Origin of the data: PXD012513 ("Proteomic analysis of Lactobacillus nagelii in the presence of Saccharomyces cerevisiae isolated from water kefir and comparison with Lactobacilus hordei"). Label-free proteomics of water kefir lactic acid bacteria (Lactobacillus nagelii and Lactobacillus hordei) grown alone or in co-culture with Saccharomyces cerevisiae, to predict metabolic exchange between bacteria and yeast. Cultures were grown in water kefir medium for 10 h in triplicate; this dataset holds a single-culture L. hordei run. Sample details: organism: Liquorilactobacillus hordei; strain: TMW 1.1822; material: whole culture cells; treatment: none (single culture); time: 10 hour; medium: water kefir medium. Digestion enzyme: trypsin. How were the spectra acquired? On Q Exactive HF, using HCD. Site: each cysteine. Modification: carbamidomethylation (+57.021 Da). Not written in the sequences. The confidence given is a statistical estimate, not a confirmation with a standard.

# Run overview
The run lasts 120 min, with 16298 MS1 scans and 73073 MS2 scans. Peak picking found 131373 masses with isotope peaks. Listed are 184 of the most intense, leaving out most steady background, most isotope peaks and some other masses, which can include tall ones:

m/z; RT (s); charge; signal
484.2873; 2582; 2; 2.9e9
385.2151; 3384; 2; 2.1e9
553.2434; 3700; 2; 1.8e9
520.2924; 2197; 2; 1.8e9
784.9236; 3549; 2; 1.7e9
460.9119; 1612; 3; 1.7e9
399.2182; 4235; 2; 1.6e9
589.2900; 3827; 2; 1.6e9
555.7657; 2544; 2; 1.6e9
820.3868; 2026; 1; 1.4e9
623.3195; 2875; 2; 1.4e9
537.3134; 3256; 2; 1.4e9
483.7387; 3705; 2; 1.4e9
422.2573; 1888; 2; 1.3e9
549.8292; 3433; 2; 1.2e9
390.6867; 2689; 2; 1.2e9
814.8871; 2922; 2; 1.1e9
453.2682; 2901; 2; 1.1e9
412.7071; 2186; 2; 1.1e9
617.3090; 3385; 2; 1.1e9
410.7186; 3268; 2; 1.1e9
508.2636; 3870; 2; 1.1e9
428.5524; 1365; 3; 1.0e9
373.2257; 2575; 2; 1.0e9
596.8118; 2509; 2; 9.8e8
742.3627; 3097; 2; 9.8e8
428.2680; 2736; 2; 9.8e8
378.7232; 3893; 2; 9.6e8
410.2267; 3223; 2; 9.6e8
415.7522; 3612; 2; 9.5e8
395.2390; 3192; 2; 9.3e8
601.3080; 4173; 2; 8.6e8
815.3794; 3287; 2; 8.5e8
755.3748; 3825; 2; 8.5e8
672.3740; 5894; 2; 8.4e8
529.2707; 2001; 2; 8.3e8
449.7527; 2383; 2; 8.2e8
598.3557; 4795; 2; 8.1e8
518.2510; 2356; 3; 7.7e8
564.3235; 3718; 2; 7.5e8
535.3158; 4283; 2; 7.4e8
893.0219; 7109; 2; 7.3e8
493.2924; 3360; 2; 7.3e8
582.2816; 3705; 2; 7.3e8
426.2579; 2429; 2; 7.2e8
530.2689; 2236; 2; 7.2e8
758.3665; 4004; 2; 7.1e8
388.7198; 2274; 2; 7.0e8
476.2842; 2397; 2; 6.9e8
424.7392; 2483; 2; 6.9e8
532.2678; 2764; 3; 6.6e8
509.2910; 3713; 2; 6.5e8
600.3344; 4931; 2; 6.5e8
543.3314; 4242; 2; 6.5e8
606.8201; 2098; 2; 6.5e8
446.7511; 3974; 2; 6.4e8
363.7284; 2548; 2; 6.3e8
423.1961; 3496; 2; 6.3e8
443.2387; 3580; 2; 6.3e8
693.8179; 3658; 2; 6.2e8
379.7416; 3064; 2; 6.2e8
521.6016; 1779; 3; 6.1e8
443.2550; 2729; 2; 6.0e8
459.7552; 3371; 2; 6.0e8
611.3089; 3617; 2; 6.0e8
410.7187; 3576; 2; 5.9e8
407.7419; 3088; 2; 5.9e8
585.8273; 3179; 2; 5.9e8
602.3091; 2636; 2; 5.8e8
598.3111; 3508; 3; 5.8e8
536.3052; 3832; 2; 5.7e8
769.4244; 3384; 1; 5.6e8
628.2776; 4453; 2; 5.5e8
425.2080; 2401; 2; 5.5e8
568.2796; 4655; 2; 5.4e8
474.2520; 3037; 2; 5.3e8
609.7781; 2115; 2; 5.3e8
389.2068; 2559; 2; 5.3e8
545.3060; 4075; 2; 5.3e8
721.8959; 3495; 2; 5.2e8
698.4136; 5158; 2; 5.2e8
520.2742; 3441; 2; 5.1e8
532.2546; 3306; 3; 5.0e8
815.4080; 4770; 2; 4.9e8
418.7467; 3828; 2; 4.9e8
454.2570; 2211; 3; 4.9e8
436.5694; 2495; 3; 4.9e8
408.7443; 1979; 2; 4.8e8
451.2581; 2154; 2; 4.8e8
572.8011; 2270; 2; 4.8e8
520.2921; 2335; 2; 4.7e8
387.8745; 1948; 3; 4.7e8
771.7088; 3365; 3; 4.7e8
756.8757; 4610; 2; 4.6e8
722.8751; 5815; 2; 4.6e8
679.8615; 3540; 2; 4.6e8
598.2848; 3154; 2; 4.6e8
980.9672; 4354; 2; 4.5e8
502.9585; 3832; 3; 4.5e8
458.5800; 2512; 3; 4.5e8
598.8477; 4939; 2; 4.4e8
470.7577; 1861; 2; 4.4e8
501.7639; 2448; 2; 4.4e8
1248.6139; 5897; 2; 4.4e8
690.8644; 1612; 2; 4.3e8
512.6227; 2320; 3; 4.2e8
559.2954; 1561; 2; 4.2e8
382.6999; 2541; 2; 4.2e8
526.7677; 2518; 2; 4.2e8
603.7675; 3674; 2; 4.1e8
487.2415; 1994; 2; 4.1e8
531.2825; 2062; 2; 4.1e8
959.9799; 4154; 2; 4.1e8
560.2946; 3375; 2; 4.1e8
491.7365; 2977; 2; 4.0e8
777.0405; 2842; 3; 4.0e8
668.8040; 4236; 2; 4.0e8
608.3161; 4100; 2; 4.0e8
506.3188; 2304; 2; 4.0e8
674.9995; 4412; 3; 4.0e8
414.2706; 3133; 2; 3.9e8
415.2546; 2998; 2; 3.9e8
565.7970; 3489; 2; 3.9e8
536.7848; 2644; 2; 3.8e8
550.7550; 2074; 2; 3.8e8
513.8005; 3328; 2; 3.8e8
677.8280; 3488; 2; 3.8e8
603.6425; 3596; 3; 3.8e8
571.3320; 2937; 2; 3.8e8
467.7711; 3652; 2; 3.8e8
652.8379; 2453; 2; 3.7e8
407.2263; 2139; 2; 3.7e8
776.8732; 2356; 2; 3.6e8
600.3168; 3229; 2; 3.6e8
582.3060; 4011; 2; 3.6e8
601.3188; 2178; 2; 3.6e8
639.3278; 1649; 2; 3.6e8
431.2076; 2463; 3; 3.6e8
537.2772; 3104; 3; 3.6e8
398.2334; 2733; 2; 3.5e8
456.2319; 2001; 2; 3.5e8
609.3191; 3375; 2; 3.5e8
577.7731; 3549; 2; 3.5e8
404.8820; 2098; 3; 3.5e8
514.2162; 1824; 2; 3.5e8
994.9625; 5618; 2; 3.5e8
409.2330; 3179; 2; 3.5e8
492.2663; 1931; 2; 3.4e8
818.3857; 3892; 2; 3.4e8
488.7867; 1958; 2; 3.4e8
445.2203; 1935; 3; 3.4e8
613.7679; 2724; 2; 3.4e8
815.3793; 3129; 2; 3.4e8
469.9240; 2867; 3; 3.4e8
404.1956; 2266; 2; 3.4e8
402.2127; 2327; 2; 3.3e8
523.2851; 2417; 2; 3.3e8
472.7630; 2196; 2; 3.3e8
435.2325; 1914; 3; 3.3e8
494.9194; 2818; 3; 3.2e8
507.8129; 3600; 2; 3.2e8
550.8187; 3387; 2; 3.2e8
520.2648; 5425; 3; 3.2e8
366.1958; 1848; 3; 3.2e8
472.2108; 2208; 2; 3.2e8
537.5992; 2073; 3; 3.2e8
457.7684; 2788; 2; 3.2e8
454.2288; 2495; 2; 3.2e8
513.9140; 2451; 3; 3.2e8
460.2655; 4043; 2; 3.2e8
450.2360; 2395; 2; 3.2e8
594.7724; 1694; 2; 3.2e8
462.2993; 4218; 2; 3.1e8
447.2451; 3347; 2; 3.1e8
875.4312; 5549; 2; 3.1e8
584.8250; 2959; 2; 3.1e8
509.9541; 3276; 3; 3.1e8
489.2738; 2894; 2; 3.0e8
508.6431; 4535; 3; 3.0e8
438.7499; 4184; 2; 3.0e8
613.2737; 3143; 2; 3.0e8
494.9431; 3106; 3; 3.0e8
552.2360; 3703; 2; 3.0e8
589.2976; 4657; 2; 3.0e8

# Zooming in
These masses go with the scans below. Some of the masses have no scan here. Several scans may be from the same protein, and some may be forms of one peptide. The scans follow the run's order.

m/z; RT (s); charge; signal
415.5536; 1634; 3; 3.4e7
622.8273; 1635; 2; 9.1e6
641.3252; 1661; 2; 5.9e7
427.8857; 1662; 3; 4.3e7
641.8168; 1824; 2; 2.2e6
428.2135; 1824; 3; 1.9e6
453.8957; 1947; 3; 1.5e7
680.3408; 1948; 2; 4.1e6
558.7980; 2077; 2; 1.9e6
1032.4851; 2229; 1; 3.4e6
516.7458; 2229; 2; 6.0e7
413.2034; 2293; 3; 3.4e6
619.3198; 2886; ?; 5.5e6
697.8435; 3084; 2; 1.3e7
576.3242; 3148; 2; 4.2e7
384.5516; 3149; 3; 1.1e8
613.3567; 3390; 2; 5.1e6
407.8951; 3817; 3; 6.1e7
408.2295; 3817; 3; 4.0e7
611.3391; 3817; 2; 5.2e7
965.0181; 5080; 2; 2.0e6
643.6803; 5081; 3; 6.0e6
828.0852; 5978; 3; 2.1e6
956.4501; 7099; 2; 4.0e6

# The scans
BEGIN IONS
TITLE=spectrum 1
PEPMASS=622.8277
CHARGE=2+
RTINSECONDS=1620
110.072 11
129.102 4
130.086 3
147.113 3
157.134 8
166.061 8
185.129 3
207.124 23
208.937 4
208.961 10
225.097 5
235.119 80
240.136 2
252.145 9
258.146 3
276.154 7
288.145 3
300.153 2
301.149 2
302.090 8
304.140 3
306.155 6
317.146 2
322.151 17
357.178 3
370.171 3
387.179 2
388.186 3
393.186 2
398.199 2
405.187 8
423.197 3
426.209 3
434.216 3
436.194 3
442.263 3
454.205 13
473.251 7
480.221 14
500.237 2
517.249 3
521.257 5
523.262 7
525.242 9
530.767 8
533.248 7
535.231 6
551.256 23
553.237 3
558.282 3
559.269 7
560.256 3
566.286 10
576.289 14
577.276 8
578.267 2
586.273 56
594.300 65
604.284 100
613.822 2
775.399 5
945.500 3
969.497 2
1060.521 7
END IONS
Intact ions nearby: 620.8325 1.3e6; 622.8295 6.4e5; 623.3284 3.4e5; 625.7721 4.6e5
Matches:
1. LADGLKQNEEK (confidence 90%)
Fragment annotation: 129.102 is y_1-H2O, 130.086 is y_1-NH3, 147.113 is y_1, 157.134 is a_2, 185.129 is b_2, 258.146 is y_2-H2O, 276.154 is y_2, 300.153 is b_3, 357.178 is b_4, 473.251 is y_8++, 530.767 is y_9++, 566.286 is y_10++, 613.822 is precursor-H2O++, 775.399 is y_6, 945.500 is y_8, 969.497 is b_9, 1060.521 is y_9

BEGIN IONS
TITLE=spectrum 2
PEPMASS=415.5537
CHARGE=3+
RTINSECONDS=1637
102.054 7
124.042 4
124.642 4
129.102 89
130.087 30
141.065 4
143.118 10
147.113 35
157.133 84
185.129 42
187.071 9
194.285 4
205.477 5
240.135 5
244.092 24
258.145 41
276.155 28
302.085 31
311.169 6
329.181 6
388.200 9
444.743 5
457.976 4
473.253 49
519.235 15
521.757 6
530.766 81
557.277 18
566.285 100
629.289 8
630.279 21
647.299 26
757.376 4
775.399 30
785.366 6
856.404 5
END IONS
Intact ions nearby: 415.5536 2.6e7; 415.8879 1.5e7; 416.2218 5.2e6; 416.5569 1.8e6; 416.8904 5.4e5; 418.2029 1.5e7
Same neutral mass as scan 1, at another charge and at about the same time. Shared peaks include that scan's b_2, y_1, y_2, y_6, y_8++, y_9++ and y_10++.
Matches:
1. LADGLKQNEEK (confidence 99%)
Fragment annotation: 102.054 is imm. E, 129.102 is y_1-H2O, 130.087 is y_1-NH3, 147.113 is y_1, 157.133 is a_2, 185.129 is b_2, 187.071 is int. AD, 244.092 is int. NE, 258.145 is y_2-H2O, 276.155 is y_2, 388.200 is y_6++, 444.743 is y_7++, 473.253 is y_8++, 519.235 is y_4, 521.757 is y_9-H2O++, 530.766 is y_9++, 557.277 is y_10-H2O++, 566.285 is y_10++, 629.289 is y_5-H2O, 647.299 is y_5, 757.376 is y_6-H2O, 775.399 is y_6

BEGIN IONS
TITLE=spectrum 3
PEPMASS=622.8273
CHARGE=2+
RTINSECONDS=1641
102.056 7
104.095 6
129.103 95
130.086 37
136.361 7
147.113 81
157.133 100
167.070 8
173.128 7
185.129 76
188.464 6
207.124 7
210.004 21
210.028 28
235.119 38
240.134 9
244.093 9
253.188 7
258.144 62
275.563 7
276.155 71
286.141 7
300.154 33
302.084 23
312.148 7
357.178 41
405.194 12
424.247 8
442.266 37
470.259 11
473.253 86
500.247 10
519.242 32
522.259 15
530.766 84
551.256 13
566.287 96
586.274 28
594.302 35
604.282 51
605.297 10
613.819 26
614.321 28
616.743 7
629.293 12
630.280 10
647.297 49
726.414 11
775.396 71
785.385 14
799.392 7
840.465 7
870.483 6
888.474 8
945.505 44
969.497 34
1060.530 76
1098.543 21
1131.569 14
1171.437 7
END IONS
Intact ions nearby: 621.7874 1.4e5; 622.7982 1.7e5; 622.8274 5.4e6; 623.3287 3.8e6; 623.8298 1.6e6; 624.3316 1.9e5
Same neutral mass as scan 2, at another charge and at about the same time. Shared peaks include that scan's y_1, y_2, y_4, y_5, y_6, y_8++, y_9++ and y_10++.
Matches:
1. LADGLKQNEEK (confidence 99%)
Fragment annotation: 102.056 is imm. E, 129.103 is y_1-H2O, 130.086 is y_1-NH3, 147.113 is y_1, 157.133 is a_2, 185.129 is b_2, 244.093 is int. NE, 258.144 is y_2-H2O, 276.155 is y_2, 286.141 is int. DGL, 300.154 is b_3, 357.178 is b_4, 405.194 is y_3, 442.266 is a_5, 470.259 is b_5, 473.253 is y_8++, 500.247 is int. KQNE, 519.242 is y_4, 522.259 is y_9-NH3++, 530.766 is y_9++, 566.287 is y_10++, 613.819 is precursor-H2O++, 614.321 is precursor-NH3++, 629.293 is y_5-H2O, 630.280 is y_5-NH3, 647.297 is y_5, 726.414 is b_7, 775.396 is y_6, 840.465 is b_8, 888.474 is y_7, 945.505 is y_8, 969.497 is b_9, 1060.530 is y_9, 1098.543 is b_10, 1131.569 is y_10

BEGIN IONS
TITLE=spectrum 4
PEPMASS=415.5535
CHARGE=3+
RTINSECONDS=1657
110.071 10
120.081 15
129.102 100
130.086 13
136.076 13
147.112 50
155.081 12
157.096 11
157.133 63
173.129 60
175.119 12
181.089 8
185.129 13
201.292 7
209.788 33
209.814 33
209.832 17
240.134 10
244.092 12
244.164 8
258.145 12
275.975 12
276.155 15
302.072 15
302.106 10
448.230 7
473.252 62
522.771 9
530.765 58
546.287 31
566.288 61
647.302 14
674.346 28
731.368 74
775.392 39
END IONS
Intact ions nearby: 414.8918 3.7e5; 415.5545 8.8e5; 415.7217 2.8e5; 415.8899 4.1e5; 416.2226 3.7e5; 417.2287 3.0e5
Same precursor as scan 2 and at about the same time. The peaks in common include scan 2's b_2, y_1, y_2, y_5, y_6, y_8++, y_9++ and y_10++.
Matches:
1. LADGLKQNEEK (confidence 99%)
Fragment annotation: 129.102 is y_1-H2O, 130.086 is y_1-NH3, 147.112 is y_1, 157.133 is a_2, 185.129 is b_2, 244.092 is int. NE, 258.145 is y_2-H2O, 276.155 is y_2, 473.252 is y_8++, 530.765 is y_9++, 566.288 is y_10++, 647.302 is y_5, 775.392 is y_6

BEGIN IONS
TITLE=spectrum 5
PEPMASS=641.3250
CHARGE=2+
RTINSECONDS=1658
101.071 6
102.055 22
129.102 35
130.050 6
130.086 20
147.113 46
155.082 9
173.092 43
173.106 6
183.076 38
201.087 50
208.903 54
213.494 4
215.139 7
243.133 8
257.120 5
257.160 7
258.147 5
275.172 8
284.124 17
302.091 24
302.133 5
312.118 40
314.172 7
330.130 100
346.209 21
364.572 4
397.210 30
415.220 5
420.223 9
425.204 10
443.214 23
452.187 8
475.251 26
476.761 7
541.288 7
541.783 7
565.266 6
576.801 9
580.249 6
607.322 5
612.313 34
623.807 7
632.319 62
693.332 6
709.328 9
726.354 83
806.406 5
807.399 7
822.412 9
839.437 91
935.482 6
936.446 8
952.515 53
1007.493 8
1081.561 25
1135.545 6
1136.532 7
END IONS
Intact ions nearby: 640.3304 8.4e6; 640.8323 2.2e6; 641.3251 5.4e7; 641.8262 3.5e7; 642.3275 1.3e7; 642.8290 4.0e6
Matches:
1. EAEIINHEAQK (confidence 99%)
Fragment annotation: 101.071 is imm. Q, 102.055 is a_1, 129.102 is y_1-H2O, 130.086 is y_1-NH3, 147.113 is y_1, 173.092 is a_2, 183.076 is b_2-H2O, 201.087 is b_2, 215.139 is int. EI-CO, 243.133 is int. EI, 257.160 is y_2-H2O, 258.147 is y_2-NH3, 275.172 is y_2, 302.133 is a_3, 312.118 is b_3-H2O, 314.172 is int. AEI, 330.130 is b_3, 346.209 is y_3, 415.220 is a_4, 420.223 is y_7++, 425.204 is b_4-H2O, 443.214 is b_4, 452.187 is int. NHEA, 475.251 is y_4, 476.761 is y_8++, 541.288 is y_9++, 576.801 is y_10++, 612.313 is y_5, 632.319 is precursor-H2O++, 709.328 is y_6-NH3, 726.354 is y_6, 807.399 is b_7, 822.412 is y_7-NH3, 839.437 is y_7, 936.446 is b_8, 952.515 is y_8, 1007.493 is b_9, 1081.561 is y_9, 1135.545 is b_10

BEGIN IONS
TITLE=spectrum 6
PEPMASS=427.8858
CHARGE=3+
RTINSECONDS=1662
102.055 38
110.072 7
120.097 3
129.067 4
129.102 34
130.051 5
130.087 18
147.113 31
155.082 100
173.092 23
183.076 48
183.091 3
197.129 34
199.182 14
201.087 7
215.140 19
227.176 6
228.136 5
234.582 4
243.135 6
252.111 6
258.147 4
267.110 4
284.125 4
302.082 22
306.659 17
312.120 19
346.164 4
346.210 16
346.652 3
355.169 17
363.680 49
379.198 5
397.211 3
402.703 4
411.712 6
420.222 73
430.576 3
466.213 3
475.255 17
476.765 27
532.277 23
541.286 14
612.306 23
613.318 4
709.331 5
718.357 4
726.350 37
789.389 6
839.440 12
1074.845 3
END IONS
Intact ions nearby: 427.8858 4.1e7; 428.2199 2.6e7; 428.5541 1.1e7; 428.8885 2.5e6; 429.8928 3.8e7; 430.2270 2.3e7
Same neutral mass as scan 5, in a different charge state and at about the same time. The peaks in common include that scan's y_3, y_4, y_5, y_6, y_7, y_7++, y_8++ and y_9++.
Matches:
1. EAEIINHEAQK (confidence 99%)
Fragment annotation: 102.055 is a_1, 110.072 is imm. H, 129.102 is y_1-H2O, 130.087 is y_1-NH3, 147.113 is y_1, 173.092 is a_2, 183.076 is b_2-H2O, 199.182 is int. II-CO, 201.087 is b_2, 215.140 is int. EI-CO, 227.176 is int. II, 228.136 is int. IN, 243.135 is int. EI, 252.111 is int. NH, 258.147 is y_2-NH3, 267.110 is int. HE, 306.659 is y_5++, 312.120 is b_3-H2O, 346.210 is y_3, 355.169 is y_6-NH3++, 363.680 is y_6++, 411.712 is y_7-NH3++, 420.222 is y_7++, 475.255 is y_4, 476.765 is y_8++, 532.277 is y_9-H2O++, 541.286 is y_9++, 612.306 is y_5, 709.331 is y_6-NH3, 726.350 is y_6, 789.389 is b_7-H2O, 839.440 is y_7

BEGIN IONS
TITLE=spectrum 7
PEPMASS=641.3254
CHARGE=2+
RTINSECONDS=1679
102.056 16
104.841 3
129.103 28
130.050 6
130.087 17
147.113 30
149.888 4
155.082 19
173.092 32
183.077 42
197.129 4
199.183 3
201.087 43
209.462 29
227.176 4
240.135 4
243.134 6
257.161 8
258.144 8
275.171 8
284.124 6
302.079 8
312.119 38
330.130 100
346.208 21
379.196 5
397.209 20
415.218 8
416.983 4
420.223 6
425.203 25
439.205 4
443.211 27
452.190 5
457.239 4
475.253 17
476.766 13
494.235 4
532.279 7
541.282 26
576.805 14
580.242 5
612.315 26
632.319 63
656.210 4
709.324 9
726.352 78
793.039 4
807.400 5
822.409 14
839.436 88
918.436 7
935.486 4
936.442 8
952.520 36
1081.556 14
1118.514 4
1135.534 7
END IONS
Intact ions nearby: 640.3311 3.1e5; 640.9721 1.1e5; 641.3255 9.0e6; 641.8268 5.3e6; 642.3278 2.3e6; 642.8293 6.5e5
The same neutral mass as scan 6, in a different charge state and at about the same time. The peaks in common include that scan's y_3, y_4, y_5, y_6, y_7, y_7++, y_8++ and y_9++.
Matches:
1. EAEIINHEAQK (confidence 99%)
Fragment annotation: 102.056 is a_1, 129.103 is y_1-H2O, 130.087 is y_1-NH3, 147.113 is y_1, 173.092 is a_2, 183.077 is b_2-H2O, 201.087 is b_2, 227.176 is int. II, 243.134 is int. EI, 257.161 is y_2-H2O, 258.144 is y_2-NH3, 275.171 is y_2, 312.119 is b_3-H2O, 330.130 is b_3, 346.208 is y_3, 415.218 is a_4, 420.223 is y_7++, 425.203 is b_4-H2O, 443.211 is b_4, 452.190 is int. NHEA, 457.239 is y_4-H2O, 475.253 is y_4, 476.766 is y_8++, 494.235 is int. INHE, 532.279 is y_9-H2O++, 541.282 is y_9++, 576.805 is y_10++, 612.315 is y_5, 632.319 is precursor-H2O++, 709.324 is y_6-NH3, 726.352 is y_6, 807.400 is b_7, 822.409 is y_7-NH3, 839.436 is y_7, 918.436 is b_8-H2O, 935.486 is y_8-NH3, 936.442 is b_8, 952.520 is y_8, 1081.556 is y_9, 1118.514 is b_10-NH3, 1135.534 is b_10

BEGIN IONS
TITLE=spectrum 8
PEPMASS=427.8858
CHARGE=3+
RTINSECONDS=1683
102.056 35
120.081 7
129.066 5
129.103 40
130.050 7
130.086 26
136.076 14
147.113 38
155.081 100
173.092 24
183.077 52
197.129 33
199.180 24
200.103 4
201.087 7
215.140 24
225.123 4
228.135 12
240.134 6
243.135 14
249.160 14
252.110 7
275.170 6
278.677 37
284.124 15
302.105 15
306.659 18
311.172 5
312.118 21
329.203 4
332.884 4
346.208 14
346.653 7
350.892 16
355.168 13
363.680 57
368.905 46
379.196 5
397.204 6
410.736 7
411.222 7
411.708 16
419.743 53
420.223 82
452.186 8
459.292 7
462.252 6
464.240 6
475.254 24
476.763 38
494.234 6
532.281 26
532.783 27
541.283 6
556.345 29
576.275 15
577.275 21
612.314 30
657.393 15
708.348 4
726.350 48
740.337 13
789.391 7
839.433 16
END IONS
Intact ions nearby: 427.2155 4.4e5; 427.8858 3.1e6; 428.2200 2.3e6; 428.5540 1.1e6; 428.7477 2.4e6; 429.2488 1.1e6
The same precursor as scan 6 and at about the same time. Recurring here: that scan's y_5, y_5++, y_6, y_6++, y_7, y_7++, y_8++ and y_9++.
Matches:
1. EAEIINHEAQK (confidence 99%)
Fragment annotation: 102.056 is a_1, 129.103 is y_1-H2O, 130.086 is y_1-NH3, 147.113 is y_1, 173.092 is a_2, 183.077 is b_2-H2O, 200.103 is int. AQ, 201.087 is b_2, 215.140 is int. EI-CO, 225.123 is int. EI-H2O, 228.135 is int. IN, 243.135 is int. EI, 252.110 is int. NH, 275.170 is y_2, 306.659 is y_5++, 312.118 is b_3-H2O, 346.208 is y_3, 355.168 is y_6-NH3++, 363.680 is y_6++, 411.222 is y_7-H2O++, 411.708 is y_7-NH3++, 420.223 is y_7++, 452.186 is int. NHEA, 475.254 is y_4, 476.763 is y_8++, 494.234 is int. INHE, 532.281 is y_9-H2O++, 532.783 is y_9-NH3++, 541.283 is y_9++, 612.314 is y_5, 708.348 is y_6-H2O, 726.350 is y_6, 789.391 is b_7-H2O, 839.433 is y_7

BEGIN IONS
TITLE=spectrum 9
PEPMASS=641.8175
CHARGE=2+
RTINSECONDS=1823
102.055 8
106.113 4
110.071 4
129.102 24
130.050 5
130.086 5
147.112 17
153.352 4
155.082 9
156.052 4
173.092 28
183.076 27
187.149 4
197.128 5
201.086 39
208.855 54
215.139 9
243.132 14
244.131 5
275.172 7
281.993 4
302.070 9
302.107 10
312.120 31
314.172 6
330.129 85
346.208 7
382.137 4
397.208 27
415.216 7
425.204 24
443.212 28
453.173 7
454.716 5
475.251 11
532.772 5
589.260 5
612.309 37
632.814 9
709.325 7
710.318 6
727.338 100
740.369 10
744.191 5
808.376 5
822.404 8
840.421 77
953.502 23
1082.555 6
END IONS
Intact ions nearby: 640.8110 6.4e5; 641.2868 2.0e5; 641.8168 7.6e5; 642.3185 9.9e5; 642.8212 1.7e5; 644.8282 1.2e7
Against scan 7, this peptide measures about 0.98 Da heavier. The peaks in common include scan 7's b_2, b_3, b_4, y_1, y_2, y_3, y_4 and y_5. Shifted by that mass: scan 7's b_7 to 808.376, y_6 to 727.338, y_7 to 840.421, y_8 to 953.502, y_9 to 1082.555.
Matches:
1. EAEIIN(deam)HEAQK (confidence 99%)
Fragment annotation: 102.055 is a_1, 110.071 is imm. H, 129.102 is y_1-H2O, 130.086 is y_1-NH3, 147.112 is y_1, 173.092 is a_2, 183.076 is b_2-H2O, 201.086 is b_2, 215.139 is int. EI-CO, 243.132 is int. EI, 275.172 is y_2, 312.120 is b_3-H2O, 314.172 is int. AEI, 330.129 is b_3, 346.208 is y_3, 382.137 is int. N(deam)HE, 415.216 is a_4, 425.204 is b_4-H2O, 443.212 is b_4, 453.173 is int. N(deam)HEA, 475.251 is y_4, 532.772 is y_9-H2O++, 612.309 is y_5, 632.814 is precursor-H2O++, 709.325 is y_6-H2O, 710.318 is y_6-NH3, 727.338 is y_6, 808.376 is b_7, 822.404 is y_7-H2O, 840.421 is y_7, 953.502 is y_8, 1082.555 is y_9

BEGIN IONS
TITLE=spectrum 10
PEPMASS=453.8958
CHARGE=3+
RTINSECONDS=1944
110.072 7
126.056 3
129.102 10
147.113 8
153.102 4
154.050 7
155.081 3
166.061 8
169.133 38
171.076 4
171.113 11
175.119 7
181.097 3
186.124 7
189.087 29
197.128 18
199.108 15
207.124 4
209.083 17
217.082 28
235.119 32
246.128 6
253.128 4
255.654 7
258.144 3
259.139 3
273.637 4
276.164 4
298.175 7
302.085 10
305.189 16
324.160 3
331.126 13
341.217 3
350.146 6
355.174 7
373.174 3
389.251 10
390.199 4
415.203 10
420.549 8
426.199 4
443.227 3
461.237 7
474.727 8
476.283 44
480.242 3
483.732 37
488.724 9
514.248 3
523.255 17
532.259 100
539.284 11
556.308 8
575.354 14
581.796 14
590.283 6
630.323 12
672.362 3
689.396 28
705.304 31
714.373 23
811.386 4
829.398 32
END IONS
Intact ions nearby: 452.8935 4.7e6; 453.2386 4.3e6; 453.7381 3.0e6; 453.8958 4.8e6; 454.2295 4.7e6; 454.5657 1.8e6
Matches:
1. QAKDIVDEANEK (confidence 90%)
Fragment annotation: 129.102 is y_1-H2O, 147.113 is y_1, 258.144 is y_2-H2O, 373.174 is y_3-NH3, 390.199 is y_3, 426.199 is b_4-NH3, 443.227 is b_4, 461.237 is y_4, 539.284 is b_5-NH3, 556.308 is b_5, 590.283 is y_5, 705.304 is y_6

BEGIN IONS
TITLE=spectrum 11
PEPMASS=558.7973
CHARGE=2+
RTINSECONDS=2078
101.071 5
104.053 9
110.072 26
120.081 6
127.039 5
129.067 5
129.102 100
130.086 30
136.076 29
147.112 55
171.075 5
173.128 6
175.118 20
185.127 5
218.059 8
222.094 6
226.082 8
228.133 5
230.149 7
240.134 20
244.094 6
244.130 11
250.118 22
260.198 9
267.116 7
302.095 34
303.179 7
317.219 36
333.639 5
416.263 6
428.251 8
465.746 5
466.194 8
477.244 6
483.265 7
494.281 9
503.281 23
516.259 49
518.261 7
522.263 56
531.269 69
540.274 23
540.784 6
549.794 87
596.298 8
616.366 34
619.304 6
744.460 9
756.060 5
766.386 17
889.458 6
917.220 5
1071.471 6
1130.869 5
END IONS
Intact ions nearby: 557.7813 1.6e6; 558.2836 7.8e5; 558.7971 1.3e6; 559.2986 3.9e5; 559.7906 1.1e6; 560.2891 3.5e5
Matches:
1. ENEKLADGLK (confidence 99%)
Fragment annotation: 129.102 is y_1-H2O, 130.086 is y_1-NH3, 147.112 is y_1, 226.082 is b_2-H2O, 244.094 is b_2, 260.198 is y_2, 317.219 is y_3, 428.251 is y_8-H2O++, 494.281 is y_9++, 503.281 is y_5, 549.794 is precursor-H2O++, 596.298 is b_5-H2O, 616.366 is y_6, 744.460 is y_7

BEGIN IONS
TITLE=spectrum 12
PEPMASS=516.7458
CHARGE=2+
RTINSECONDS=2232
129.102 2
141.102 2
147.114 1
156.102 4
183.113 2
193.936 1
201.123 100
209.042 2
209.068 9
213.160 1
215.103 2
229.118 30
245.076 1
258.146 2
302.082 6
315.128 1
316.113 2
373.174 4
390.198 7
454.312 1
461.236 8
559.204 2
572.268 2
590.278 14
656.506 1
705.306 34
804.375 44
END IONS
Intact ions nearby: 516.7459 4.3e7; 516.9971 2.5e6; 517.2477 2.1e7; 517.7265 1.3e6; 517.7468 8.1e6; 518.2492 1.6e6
Compared with scan 10, the neutral mass is about 327.19 Da lighter. Recurring here: scan 10's y_1, y_3, y_4, y_5 and y_6. Shifted by that mass: that scan's b_5 to 229.118 (b_2 here).
Matches:
1. DIVDEANEK (confidence 99%)
Fragment annotation: 129.102 is y_1-H2O, 147.114 is y_1, 201.123 is a_2, 213.160 is int. IV, 215.103 is int. VD, 229.118 is b_2, 245.076 is int. DE, 258.146 is y_2-H2O, 315.128 is int. EAN, 316.113 is int. DEA, 373.174 is y_3-NH3, 390.198 is y_3, 461.236 is y_4, 572.268 is y_5-H2O, 590.278 is y_5, 705.306 is y_6, 804.375 is y_7

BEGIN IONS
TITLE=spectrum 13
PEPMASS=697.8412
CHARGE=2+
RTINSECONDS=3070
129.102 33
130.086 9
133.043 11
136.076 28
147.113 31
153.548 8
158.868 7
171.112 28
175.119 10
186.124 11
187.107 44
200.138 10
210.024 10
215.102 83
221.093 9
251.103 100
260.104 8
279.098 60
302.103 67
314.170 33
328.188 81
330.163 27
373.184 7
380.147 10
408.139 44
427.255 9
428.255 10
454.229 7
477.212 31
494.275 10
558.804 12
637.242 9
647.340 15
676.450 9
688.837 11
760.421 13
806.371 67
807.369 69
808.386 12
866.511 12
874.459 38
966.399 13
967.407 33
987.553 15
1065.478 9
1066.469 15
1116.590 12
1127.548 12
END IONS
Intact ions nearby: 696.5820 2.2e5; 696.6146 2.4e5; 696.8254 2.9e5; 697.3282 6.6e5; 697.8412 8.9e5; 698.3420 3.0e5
Matches:
1. DYELNLKENEK (confidence 99%)
Fragment annotation: 129.102 is y_1-H2O, 130.086 is y_1-NH3, 136.076 is imm. Y, 147.113 is y_1, 251.103 is a_2, 279.098 is b_2, 380.147 is a_3, 408.139 is b_3, 494.275 is y_8++, 558.804 is y_9++, 647.340 is y_5, 688.837 is precursor-H2O++, 760.421 is y_6, 874.459 is y_7, 987.553 is y_8, 1116.590 is y_9

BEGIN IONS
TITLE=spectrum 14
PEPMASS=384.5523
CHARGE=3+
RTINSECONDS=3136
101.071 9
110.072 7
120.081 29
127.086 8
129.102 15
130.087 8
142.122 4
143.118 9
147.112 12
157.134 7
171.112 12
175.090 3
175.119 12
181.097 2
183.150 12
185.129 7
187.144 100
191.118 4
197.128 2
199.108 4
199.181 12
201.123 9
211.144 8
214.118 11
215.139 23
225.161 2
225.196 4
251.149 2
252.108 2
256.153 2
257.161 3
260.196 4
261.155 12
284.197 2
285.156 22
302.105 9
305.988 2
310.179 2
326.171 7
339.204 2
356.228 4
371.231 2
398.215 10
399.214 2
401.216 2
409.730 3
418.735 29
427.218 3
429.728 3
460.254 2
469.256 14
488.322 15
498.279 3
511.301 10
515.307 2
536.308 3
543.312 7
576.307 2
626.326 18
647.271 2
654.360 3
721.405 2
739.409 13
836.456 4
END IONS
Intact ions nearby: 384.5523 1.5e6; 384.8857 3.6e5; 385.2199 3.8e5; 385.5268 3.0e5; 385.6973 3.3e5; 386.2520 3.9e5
Matches:
1. TLTPLDIHNK (confidence 99%)
Fragment annotation: 110.072 is imm. H, 129.102 is y_1-H2O, 130.087 is y_1-NH3, 147.112 is y_1, 171.112 is int. TP-CO, 181.097 is int. TP-H2O, 183.150 is int. PL-CO, 187.144 is a_2, 197.128 is b_2-H2O, 199.108 is int. TP, 211.144 is int. PL, 215.139 is b_2, 251.149 is int. IH, 252.108 is int. HN, 256.153 is y_4++, 261.155 is y_2, 326.171 is int. PLD, 398.215 is y_3, 409.730 is y_7-H2O++, 418.735 is y_7++, 427.218 is int. TPLD, 460.254 is y_8-H2O++, 469.256 is y_8++, 511.301 is y_4, 626.326 is y_5, 721.405 is y_6-H2O, 739.409 is y_6, 836.456 is y_7

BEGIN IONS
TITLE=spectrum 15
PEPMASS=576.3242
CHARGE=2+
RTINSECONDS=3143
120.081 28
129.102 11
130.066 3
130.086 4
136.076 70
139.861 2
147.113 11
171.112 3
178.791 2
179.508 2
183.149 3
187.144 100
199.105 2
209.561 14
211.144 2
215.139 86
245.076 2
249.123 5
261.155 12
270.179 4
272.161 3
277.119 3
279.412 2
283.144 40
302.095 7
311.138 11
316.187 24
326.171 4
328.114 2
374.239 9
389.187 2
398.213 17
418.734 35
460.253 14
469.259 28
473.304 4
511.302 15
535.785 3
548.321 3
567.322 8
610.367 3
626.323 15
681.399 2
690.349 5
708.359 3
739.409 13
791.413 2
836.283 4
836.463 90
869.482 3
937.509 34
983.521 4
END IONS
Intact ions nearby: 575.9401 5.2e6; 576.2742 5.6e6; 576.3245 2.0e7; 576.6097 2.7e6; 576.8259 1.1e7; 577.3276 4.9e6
The same neutral mass as scan 14, at another charge and at about the same time. The peaks in common include that scan's y_2, y_3, y_4, y_5, y_6, y_7, y_7++ and y_8++.
Matches:
1. TLTPLDIHNK (confidence 99%)
Fragment annotation: 129.102 is y_1-H2O, 130.086 is y_1-NH3, 147.113 is y_1, 171.112 is int. TP-CO, 183.149 is int. PL-CO, 187.144 is a_2, 199.105 is int. TP, 211.144 is int. PL, 215.139 is b_2, 261.155 is y_2, 316.187 is b_3, 326.171 is int. PLD, 398.213 is y_3, 418.734 is y_7++, 460.253 is y_8-H2O++, 469.259 is y_8++, 511.302 is y_4, 567.322 is precursor-H2O++, 626.323 is y_5, 739.409 is y_6, 836.463 is y_7, 937.509 is y_8
Likely co-fragmented peptide: YFEDTSNSTAHVNLK, 3+, precursor 575.94. Ions: 311.138 is b_2, 374.239 is y_3, 473.304 is y_4, 610.367 is y_5, 681.399 is y_6, 869.482 is y_8, 983.521 is y_9

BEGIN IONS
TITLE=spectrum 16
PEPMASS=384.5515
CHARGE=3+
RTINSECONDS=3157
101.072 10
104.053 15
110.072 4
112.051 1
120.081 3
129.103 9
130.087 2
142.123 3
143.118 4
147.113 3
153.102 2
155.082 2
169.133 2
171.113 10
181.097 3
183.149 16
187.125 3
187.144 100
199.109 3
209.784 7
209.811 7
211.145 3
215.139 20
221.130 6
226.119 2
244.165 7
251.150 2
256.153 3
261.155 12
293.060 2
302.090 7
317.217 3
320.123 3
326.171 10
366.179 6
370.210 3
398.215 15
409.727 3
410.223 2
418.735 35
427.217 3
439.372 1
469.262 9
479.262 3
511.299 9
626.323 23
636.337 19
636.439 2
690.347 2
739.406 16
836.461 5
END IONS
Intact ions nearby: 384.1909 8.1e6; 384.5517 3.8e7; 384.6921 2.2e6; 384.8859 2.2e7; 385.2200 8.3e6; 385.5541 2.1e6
Same neutral mass as scan 15, in a different charge state and at about the same time. Shared peaks include that scan's y_2, y_3, y_4, y_5, y_6, y_7, y_7++ and y_8++.
Matches:
1. TLTPLDIHNK (confidence 99%)
Fragment annotation: 110.072 is imm. H, 129.103 is y_1-H2O, 130.087 is y_1-NH3, 147.113 is y_1, 171.113 is int. TP-CO, 181.097 is int. TP-H2O, 183.149 is int. PL-CO, 187.144 is a_2, 199.109 is int. TP, 211.145 is int. PL, 215.139 is b_2, 251.150 is int. IH, 256.153 is y_4++, 261.155 is y_2, 326.171 is int. PLD, 366.179 is int. DIH, 370.210 is y_6++, 398.215 is y_3, 409.727 is y_7-H2O++, 410.223 is y_7-NH3++, 418.735 is y_7++, 427.217 is int. TPLD, 469.262 is y_8++, 479.262 is int. LDIH, 511.299 is y_4, 626.323 is y_5, 739.406 is y_6, 836.461 is y_7

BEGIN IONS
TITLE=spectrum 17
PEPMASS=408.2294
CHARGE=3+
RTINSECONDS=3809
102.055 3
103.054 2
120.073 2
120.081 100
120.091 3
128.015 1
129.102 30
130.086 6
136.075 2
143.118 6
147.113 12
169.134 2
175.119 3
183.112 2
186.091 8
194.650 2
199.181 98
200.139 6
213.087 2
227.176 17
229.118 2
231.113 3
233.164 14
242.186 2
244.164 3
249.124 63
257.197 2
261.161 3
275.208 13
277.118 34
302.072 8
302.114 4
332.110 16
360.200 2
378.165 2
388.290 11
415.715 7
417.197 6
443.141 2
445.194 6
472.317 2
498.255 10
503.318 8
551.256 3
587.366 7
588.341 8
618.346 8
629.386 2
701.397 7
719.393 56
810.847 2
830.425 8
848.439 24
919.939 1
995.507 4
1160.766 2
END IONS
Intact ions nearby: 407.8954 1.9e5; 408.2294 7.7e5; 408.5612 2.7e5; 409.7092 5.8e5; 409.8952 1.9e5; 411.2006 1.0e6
Matches:
1. LIFETDDLKK at M+1 (confidence 99%)
Fragment annotation: 102.055 is imm. E, 120.081 is imm. F, 129.102 is y_1-H2O, 130.086 is y_1-NH3, 147.113 is y_1, 194.650 is y_3++, 199.181 is a_2, 227.176 is b_2, 229.118 is int. DL, 233.164 is int. IF-CO, 242.186 is int. LK, 249.124 is int. FE-CO, 257.197 is y_2-H2O, 261.161 is int. IF, 275.208 is y_2, 277.118 is int. FE, 332.110 is int. TDD, 360.200 is y_6++, 378.165 is int. FET, 388.290 is y_3, 415.715 is y_7-H2O++, 445.194 is int. TDDL, 498.255 is y_8++, 503.318 is y_4, 618.346 is y_5, 719.393 is y_6, 830.425 is y_7-H2O, 848.439 is y_7, 995.507 is y_8

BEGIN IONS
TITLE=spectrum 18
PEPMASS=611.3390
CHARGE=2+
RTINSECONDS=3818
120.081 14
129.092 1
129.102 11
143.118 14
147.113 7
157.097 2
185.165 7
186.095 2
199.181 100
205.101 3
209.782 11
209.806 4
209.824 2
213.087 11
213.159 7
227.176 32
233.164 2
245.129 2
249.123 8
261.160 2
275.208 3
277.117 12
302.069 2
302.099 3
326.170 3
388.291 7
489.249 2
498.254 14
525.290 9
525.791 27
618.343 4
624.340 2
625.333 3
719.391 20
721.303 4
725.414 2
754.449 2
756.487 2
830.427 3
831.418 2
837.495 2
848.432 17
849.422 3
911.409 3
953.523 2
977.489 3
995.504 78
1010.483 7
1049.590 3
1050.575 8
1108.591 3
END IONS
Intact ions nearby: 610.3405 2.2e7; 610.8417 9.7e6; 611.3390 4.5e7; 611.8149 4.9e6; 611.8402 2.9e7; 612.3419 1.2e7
Matches:
1. LIFETDDLKK (confidence 99%)
Fragment annotation: 120.081 is imm. F, 129.102 is y_1-H2O, 147.113 is y_1, 199.181 is a_2, 227.176 is b_2, 233.164 is int. IF-CO, 249.123 is int. FE-CO, 261.160 is int. IF, 275.208 is y_2, 277.117 is int. FE, 388.291 is y_3, 489.249 is y_8-H2O++, 498.254 is y_8++, 618.343 is y_5, 719.391 is y_6, 830.427 is y_7-H2O, 831.418 is y_7-NH3, 848.432 is y_7, 977.489 is y_8-H2O, 995.504 is y_8, 1108.591 is y_9

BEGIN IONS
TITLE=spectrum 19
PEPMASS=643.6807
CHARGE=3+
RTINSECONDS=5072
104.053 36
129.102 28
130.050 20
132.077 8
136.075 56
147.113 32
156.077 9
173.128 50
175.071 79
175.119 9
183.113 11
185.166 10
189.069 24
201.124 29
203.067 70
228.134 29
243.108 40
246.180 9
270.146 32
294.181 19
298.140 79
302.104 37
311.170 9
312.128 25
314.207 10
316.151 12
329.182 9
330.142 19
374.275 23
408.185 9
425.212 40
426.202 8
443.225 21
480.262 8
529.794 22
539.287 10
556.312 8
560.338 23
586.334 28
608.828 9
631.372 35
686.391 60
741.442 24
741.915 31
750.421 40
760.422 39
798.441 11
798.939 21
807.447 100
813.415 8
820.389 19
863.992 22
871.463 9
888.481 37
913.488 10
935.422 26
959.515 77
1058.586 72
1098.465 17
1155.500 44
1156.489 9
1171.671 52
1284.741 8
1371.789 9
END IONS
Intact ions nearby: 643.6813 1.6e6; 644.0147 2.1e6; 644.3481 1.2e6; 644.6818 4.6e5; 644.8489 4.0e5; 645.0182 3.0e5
Matches:
1. DSLNQSIIVAQEAADKVK (confidence 99%)
Fragment annotation: 129.102 is y_1-H2O, 147.113 is y_1, 173.128 is int. SL-CO, 175.071 is a_2, 183.113 is int. SL-H2O, 201.124 is int. SL, 203.067 is b_2, 228.134 is int. LN, 243.108 is int. NQ, 246.180 is y_2, 298.140 is b_3-H2O, 311.170 is int. QSI-H2O, 312.128 is int. NQS-H2O, 314.207 is int. SII, 316.151 is b_3, 329.182 is int. QSI, 330.142 is int. NQS, 374.275 is y_3, 443.225 is int. SLNQ, 480.262 is y_9++, 529.794 is y_10++, 560.338 is y_5, 586.334 is y_11++, 631.372 is y_6, 686.391 is y_13++, 741.915 is y_14-NH3++, 750.421 is y_14++, 760.422 is y_7, 798.441 is y_15-H2O++, 798.939 is y_15-NH3++, 807.447 is y_15++, 863.992 is y_16++, 871.463 is b_8, 888.481 is y_8, 959.515 is y_9, 1058.586 is y_10, 1171.671 is y_11, 1284.741 is y_12, 1371.789 is y_13

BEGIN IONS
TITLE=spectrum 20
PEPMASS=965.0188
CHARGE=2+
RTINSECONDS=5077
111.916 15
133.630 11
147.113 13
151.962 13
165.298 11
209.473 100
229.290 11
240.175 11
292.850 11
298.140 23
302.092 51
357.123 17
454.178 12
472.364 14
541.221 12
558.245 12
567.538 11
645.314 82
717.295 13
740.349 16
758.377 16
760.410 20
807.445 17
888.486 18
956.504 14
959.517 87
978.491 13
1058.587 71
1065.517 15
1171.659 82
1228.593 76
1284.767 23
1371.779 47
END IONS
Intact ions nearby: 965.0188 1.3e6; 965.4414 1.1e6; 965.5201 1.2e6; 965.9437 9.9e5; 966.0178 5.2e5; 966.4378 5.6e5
Same neutral mass as scan 19, in a different charge state and at about the same time. Recurring here: scan 19's y_7, y_8, y_9, y_10, y_11, y_12, y_13 and y_15++.
Matches:
1. DSLNQSIIVAQEAADKVK (confidence 99%)
Fragment annotation: 147.113 is y_1, 298.140 is b_3-H2O, 541.221 is b_5-NH3, 558.245 is b_5, 740.349 is b_7-H2O, 758.377 is b_7, 760.410 is y_7, 807.445 is y_15++, 888.486 is y_8, 956.504 is precursor-NH3++, 959.517 is y_9, 1058.587 is y_10, 1171.659 is y_11, 1284.767 is y_12, 1371.779 is y_13

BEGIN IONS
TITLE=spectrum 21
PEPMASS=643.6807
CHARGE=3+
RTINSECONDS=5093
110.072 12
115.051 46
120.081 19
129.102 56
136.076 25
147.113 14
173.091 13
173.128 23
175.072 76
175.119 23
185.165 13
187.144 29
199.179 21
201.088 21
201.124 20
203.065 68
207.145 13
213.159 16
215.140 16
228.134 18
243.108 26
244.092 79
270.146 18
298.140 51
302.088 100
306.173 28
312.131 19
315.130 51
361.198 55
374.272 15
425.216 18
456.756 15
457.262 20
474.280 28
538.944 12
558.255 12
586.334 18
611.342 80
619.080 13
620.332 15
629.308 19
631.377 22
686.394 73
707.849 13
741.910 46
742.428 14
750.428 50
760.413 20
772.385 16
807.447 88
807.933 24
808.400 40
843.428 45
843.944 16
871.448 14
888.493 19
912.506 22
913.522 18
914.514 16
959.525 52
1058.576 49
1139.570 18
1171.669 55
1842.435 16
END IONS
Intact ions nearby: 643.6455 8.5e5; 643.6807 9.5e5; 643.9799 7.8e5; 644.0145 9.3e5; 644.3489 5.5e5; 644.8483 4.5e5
The same precursor as scan 19 and at about the same time. The peaks in common include scan 19's y_8, y_9, y_10, y_11, y_11++, y_13++, y_14++ and y_15++.
Matches:
1. DSLNQSIIVAQEAADKVK (confidence 99%)
Fragment annotation: 129.102 is y_1-H2O, 147.113 is y_1, 175.072 is a_2, 203.065 is b_2, 298.140 is b_3-H2O, 374.272 is y_3, 558.255 is b_5, 586.334 is y_11++, 631.377 is y_6, 686.394 is y_13++, 741.910 is y_14-NH3++, 750.428 is y_14++, 760.413 is y_7, 807.447 is y_15++, 871.448 is b_8, 888.493 is y_8, 959.525 is y_9, 1058.576 is y_10, 1171.669 is y_11

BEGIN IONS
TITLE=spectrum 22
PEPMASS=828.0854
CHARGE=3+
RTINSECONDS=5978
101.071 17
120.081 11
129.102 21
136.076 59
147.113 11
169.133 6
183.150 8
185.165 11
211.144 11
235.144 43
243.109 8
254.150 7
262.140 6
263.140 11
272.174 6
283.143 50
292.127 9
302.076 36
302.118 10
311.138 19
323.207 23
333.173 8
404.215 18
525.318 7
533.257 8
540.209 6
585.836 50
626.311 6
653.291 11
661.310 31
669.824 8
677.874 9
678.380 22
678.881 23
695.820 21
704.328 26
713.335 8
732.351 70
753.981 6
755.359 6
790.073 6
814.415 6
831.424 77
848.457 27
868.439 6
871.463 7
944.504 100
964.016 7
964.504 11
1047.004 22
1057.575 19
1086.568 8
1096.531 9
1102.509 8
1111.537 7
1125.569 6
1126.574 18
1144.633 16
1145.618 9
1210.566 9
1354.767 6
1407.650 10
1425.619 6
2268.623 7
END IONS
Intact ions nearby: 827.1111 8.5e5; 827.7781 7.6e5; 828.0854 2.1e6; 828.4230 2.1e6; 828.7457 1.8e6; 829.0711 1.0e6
Matches:
1. YFNDLKDSLNQSIIVAQEAADK (confidence 99%)
Fragment annotation: 101.071 is imm. Q, 120.081 is imm. F, 129.102 is y_1-H2O, 136.076 is imm. Y, 147.113 is y_1, 243.109 is int. NQ, 262.140 is y_2, 283.143 is a_2, 311.138 is b_2, 333.173 is y_3, 404.215 is y_4, 533.257 is y_5, 540.209 is b_4, 653.291 is b_5, 661.310 is y_6, 669.824 is b_11++, 704.328 is b_12-H2O++, 713.335 is b_12++, 732.351 is y_7, 831.424 is y_8, 944.504 is y_9, 1057.575 is y_10, 1086.568 is y_20++, 1096.531 is b_9, 1144.633 is y_11, 1210.566 is b_10, 1407.650 is b_12-H2O

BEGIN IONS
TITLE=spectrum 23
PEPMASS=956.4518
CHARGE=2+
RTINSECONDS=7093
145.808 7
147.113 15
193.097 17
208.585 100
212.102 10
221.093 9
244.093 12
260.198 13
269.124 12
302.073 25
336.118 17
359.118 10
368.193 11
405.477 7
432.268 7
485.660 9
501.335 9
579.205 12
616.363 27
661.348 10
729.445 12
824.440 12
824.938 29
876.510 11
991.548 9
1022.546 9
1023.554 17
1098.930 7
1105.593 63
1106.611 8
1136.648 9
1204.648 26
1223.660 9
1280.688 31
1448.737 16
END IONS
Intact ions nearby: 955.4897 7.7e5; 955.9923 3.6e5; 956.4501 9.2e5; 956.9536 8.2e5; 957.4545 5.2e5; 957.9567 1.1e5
Matches:
1. GYDQDEVNDFLDQIIK (confidence 99%)
Fragment annotation: 147.113 is y_1, 193.097 is a_2, 221.093 is b_2, 244.093 is int. DQ, 260.198 is y_2, 336.118 is b_3, 359.118 is int. DQD, 501.335 is y_4, 579.205 is b_5, 616.363 is y_5, 729.445 is y_6, 876.510 is y_7, 991.548 is y_8, 1105.593 is y_9, 1204.648 is y_10, 1448.737 is y_12

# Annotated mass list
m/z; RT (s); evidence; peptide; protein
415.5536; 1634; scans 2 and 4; LADGLKQNEEK; Cell division protein DivIVA (A0A3Q8CYT3)
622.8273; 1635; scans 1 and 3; LADGLKQNEEK; Cell division protein DivIVA (A0A3Q8CYT3)
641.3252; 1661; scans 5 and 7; EAEIINHEAQK; Cell division protein DivIVA (A0A3Q8CYT3)
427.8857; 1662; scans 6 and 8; EAEIINHEAQK; Cell division protein DivIVA (A0A3Q8CYT3)
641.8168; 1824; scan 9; EAEIIN(deam)HEAQK; Cell division protein DivIVA (A0A3Q8CYT3)
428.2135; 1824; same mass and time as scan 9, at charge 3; EAEIIN(deam)HEAQK; Cell division protein DivIVA (A0A3Q8CYT3)
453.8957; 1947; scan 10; QAKDIVDEANEK; Cell division protein DivIVA (A0A3Q8CYT3)
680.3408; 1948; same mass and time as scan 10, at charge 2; QAKDIVDEANEK; Cell division protein DivIVA (A0A3Q8CYT3)
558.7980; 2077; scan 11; ENEKLADGLK; Cell division protein DivIVA (A0A3Q8CYT3)
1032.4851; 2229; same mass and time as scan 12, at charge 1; DIVDEANEK; Cell division protein DivIVA (A0A3Q8CYT3)
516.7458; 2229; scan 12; DIVDEANEK; Cell division protein DivIVA (A0A3Q8CYT3)
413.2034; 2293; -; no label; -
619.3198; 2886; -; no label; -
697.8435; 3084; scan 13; DYELNLKENEK; Cell division protein DivIVA (A0A3Q8CYT3)
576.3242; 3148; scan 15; TLTPLDIHNK; Cell division protein DivIVA (A0A3Q8CYT3)
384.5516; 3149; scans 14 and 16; TLTPLDIHNK; Cell division protein DivIVA (A0A3Q8CYT3)
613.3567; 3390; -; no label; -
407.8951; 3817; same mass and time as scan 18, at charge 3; LIFETDDLKK; Cell division protein DivIVA (A0A3Q8CYT3)
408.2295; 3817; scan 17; LIFETDDLKK at M+1; Cell division protein DivIVA (A0A3Q8CYT3)
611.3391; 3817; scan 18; LIFETDDLKK; Cell division protein DivIVA (A0A3Q8CYT3)
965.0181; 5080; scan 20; DSLNQSIIVAQEAADKVK; Cell division protein DivIVA (A0A3Q8CYT3)
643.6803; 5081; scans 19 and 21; DSLNQSIIVAQEAADKVK; Cell division protein DivIVA (A0A3Q8CYT3)
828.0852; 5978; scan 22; YFNDLKDSLNQSIIVAQEAADK; Cell division protein DivIVA (A0A3Q8CYT3)
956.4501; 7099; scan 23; GYDQDEVNDFLDQIIK; Cell division protein DivIVA (A0A3Q8CYT3)

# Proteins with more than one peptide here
- Scans 1, 2, 3, 4, 5, 6, 7, 8, 9, 10, 11, 12, 13, 14, 15, 16, 17, 18, 19, 20, 21, 22 and 23: 11 peptides of Cell division protein DivIVA (BSQ49_07445, A0A3Q8CYT3, Liquorilactobacillus hordei). These scans cover residues 2-11, 19-56, 59-82, 88-110 and 125-134 of its 237 residues.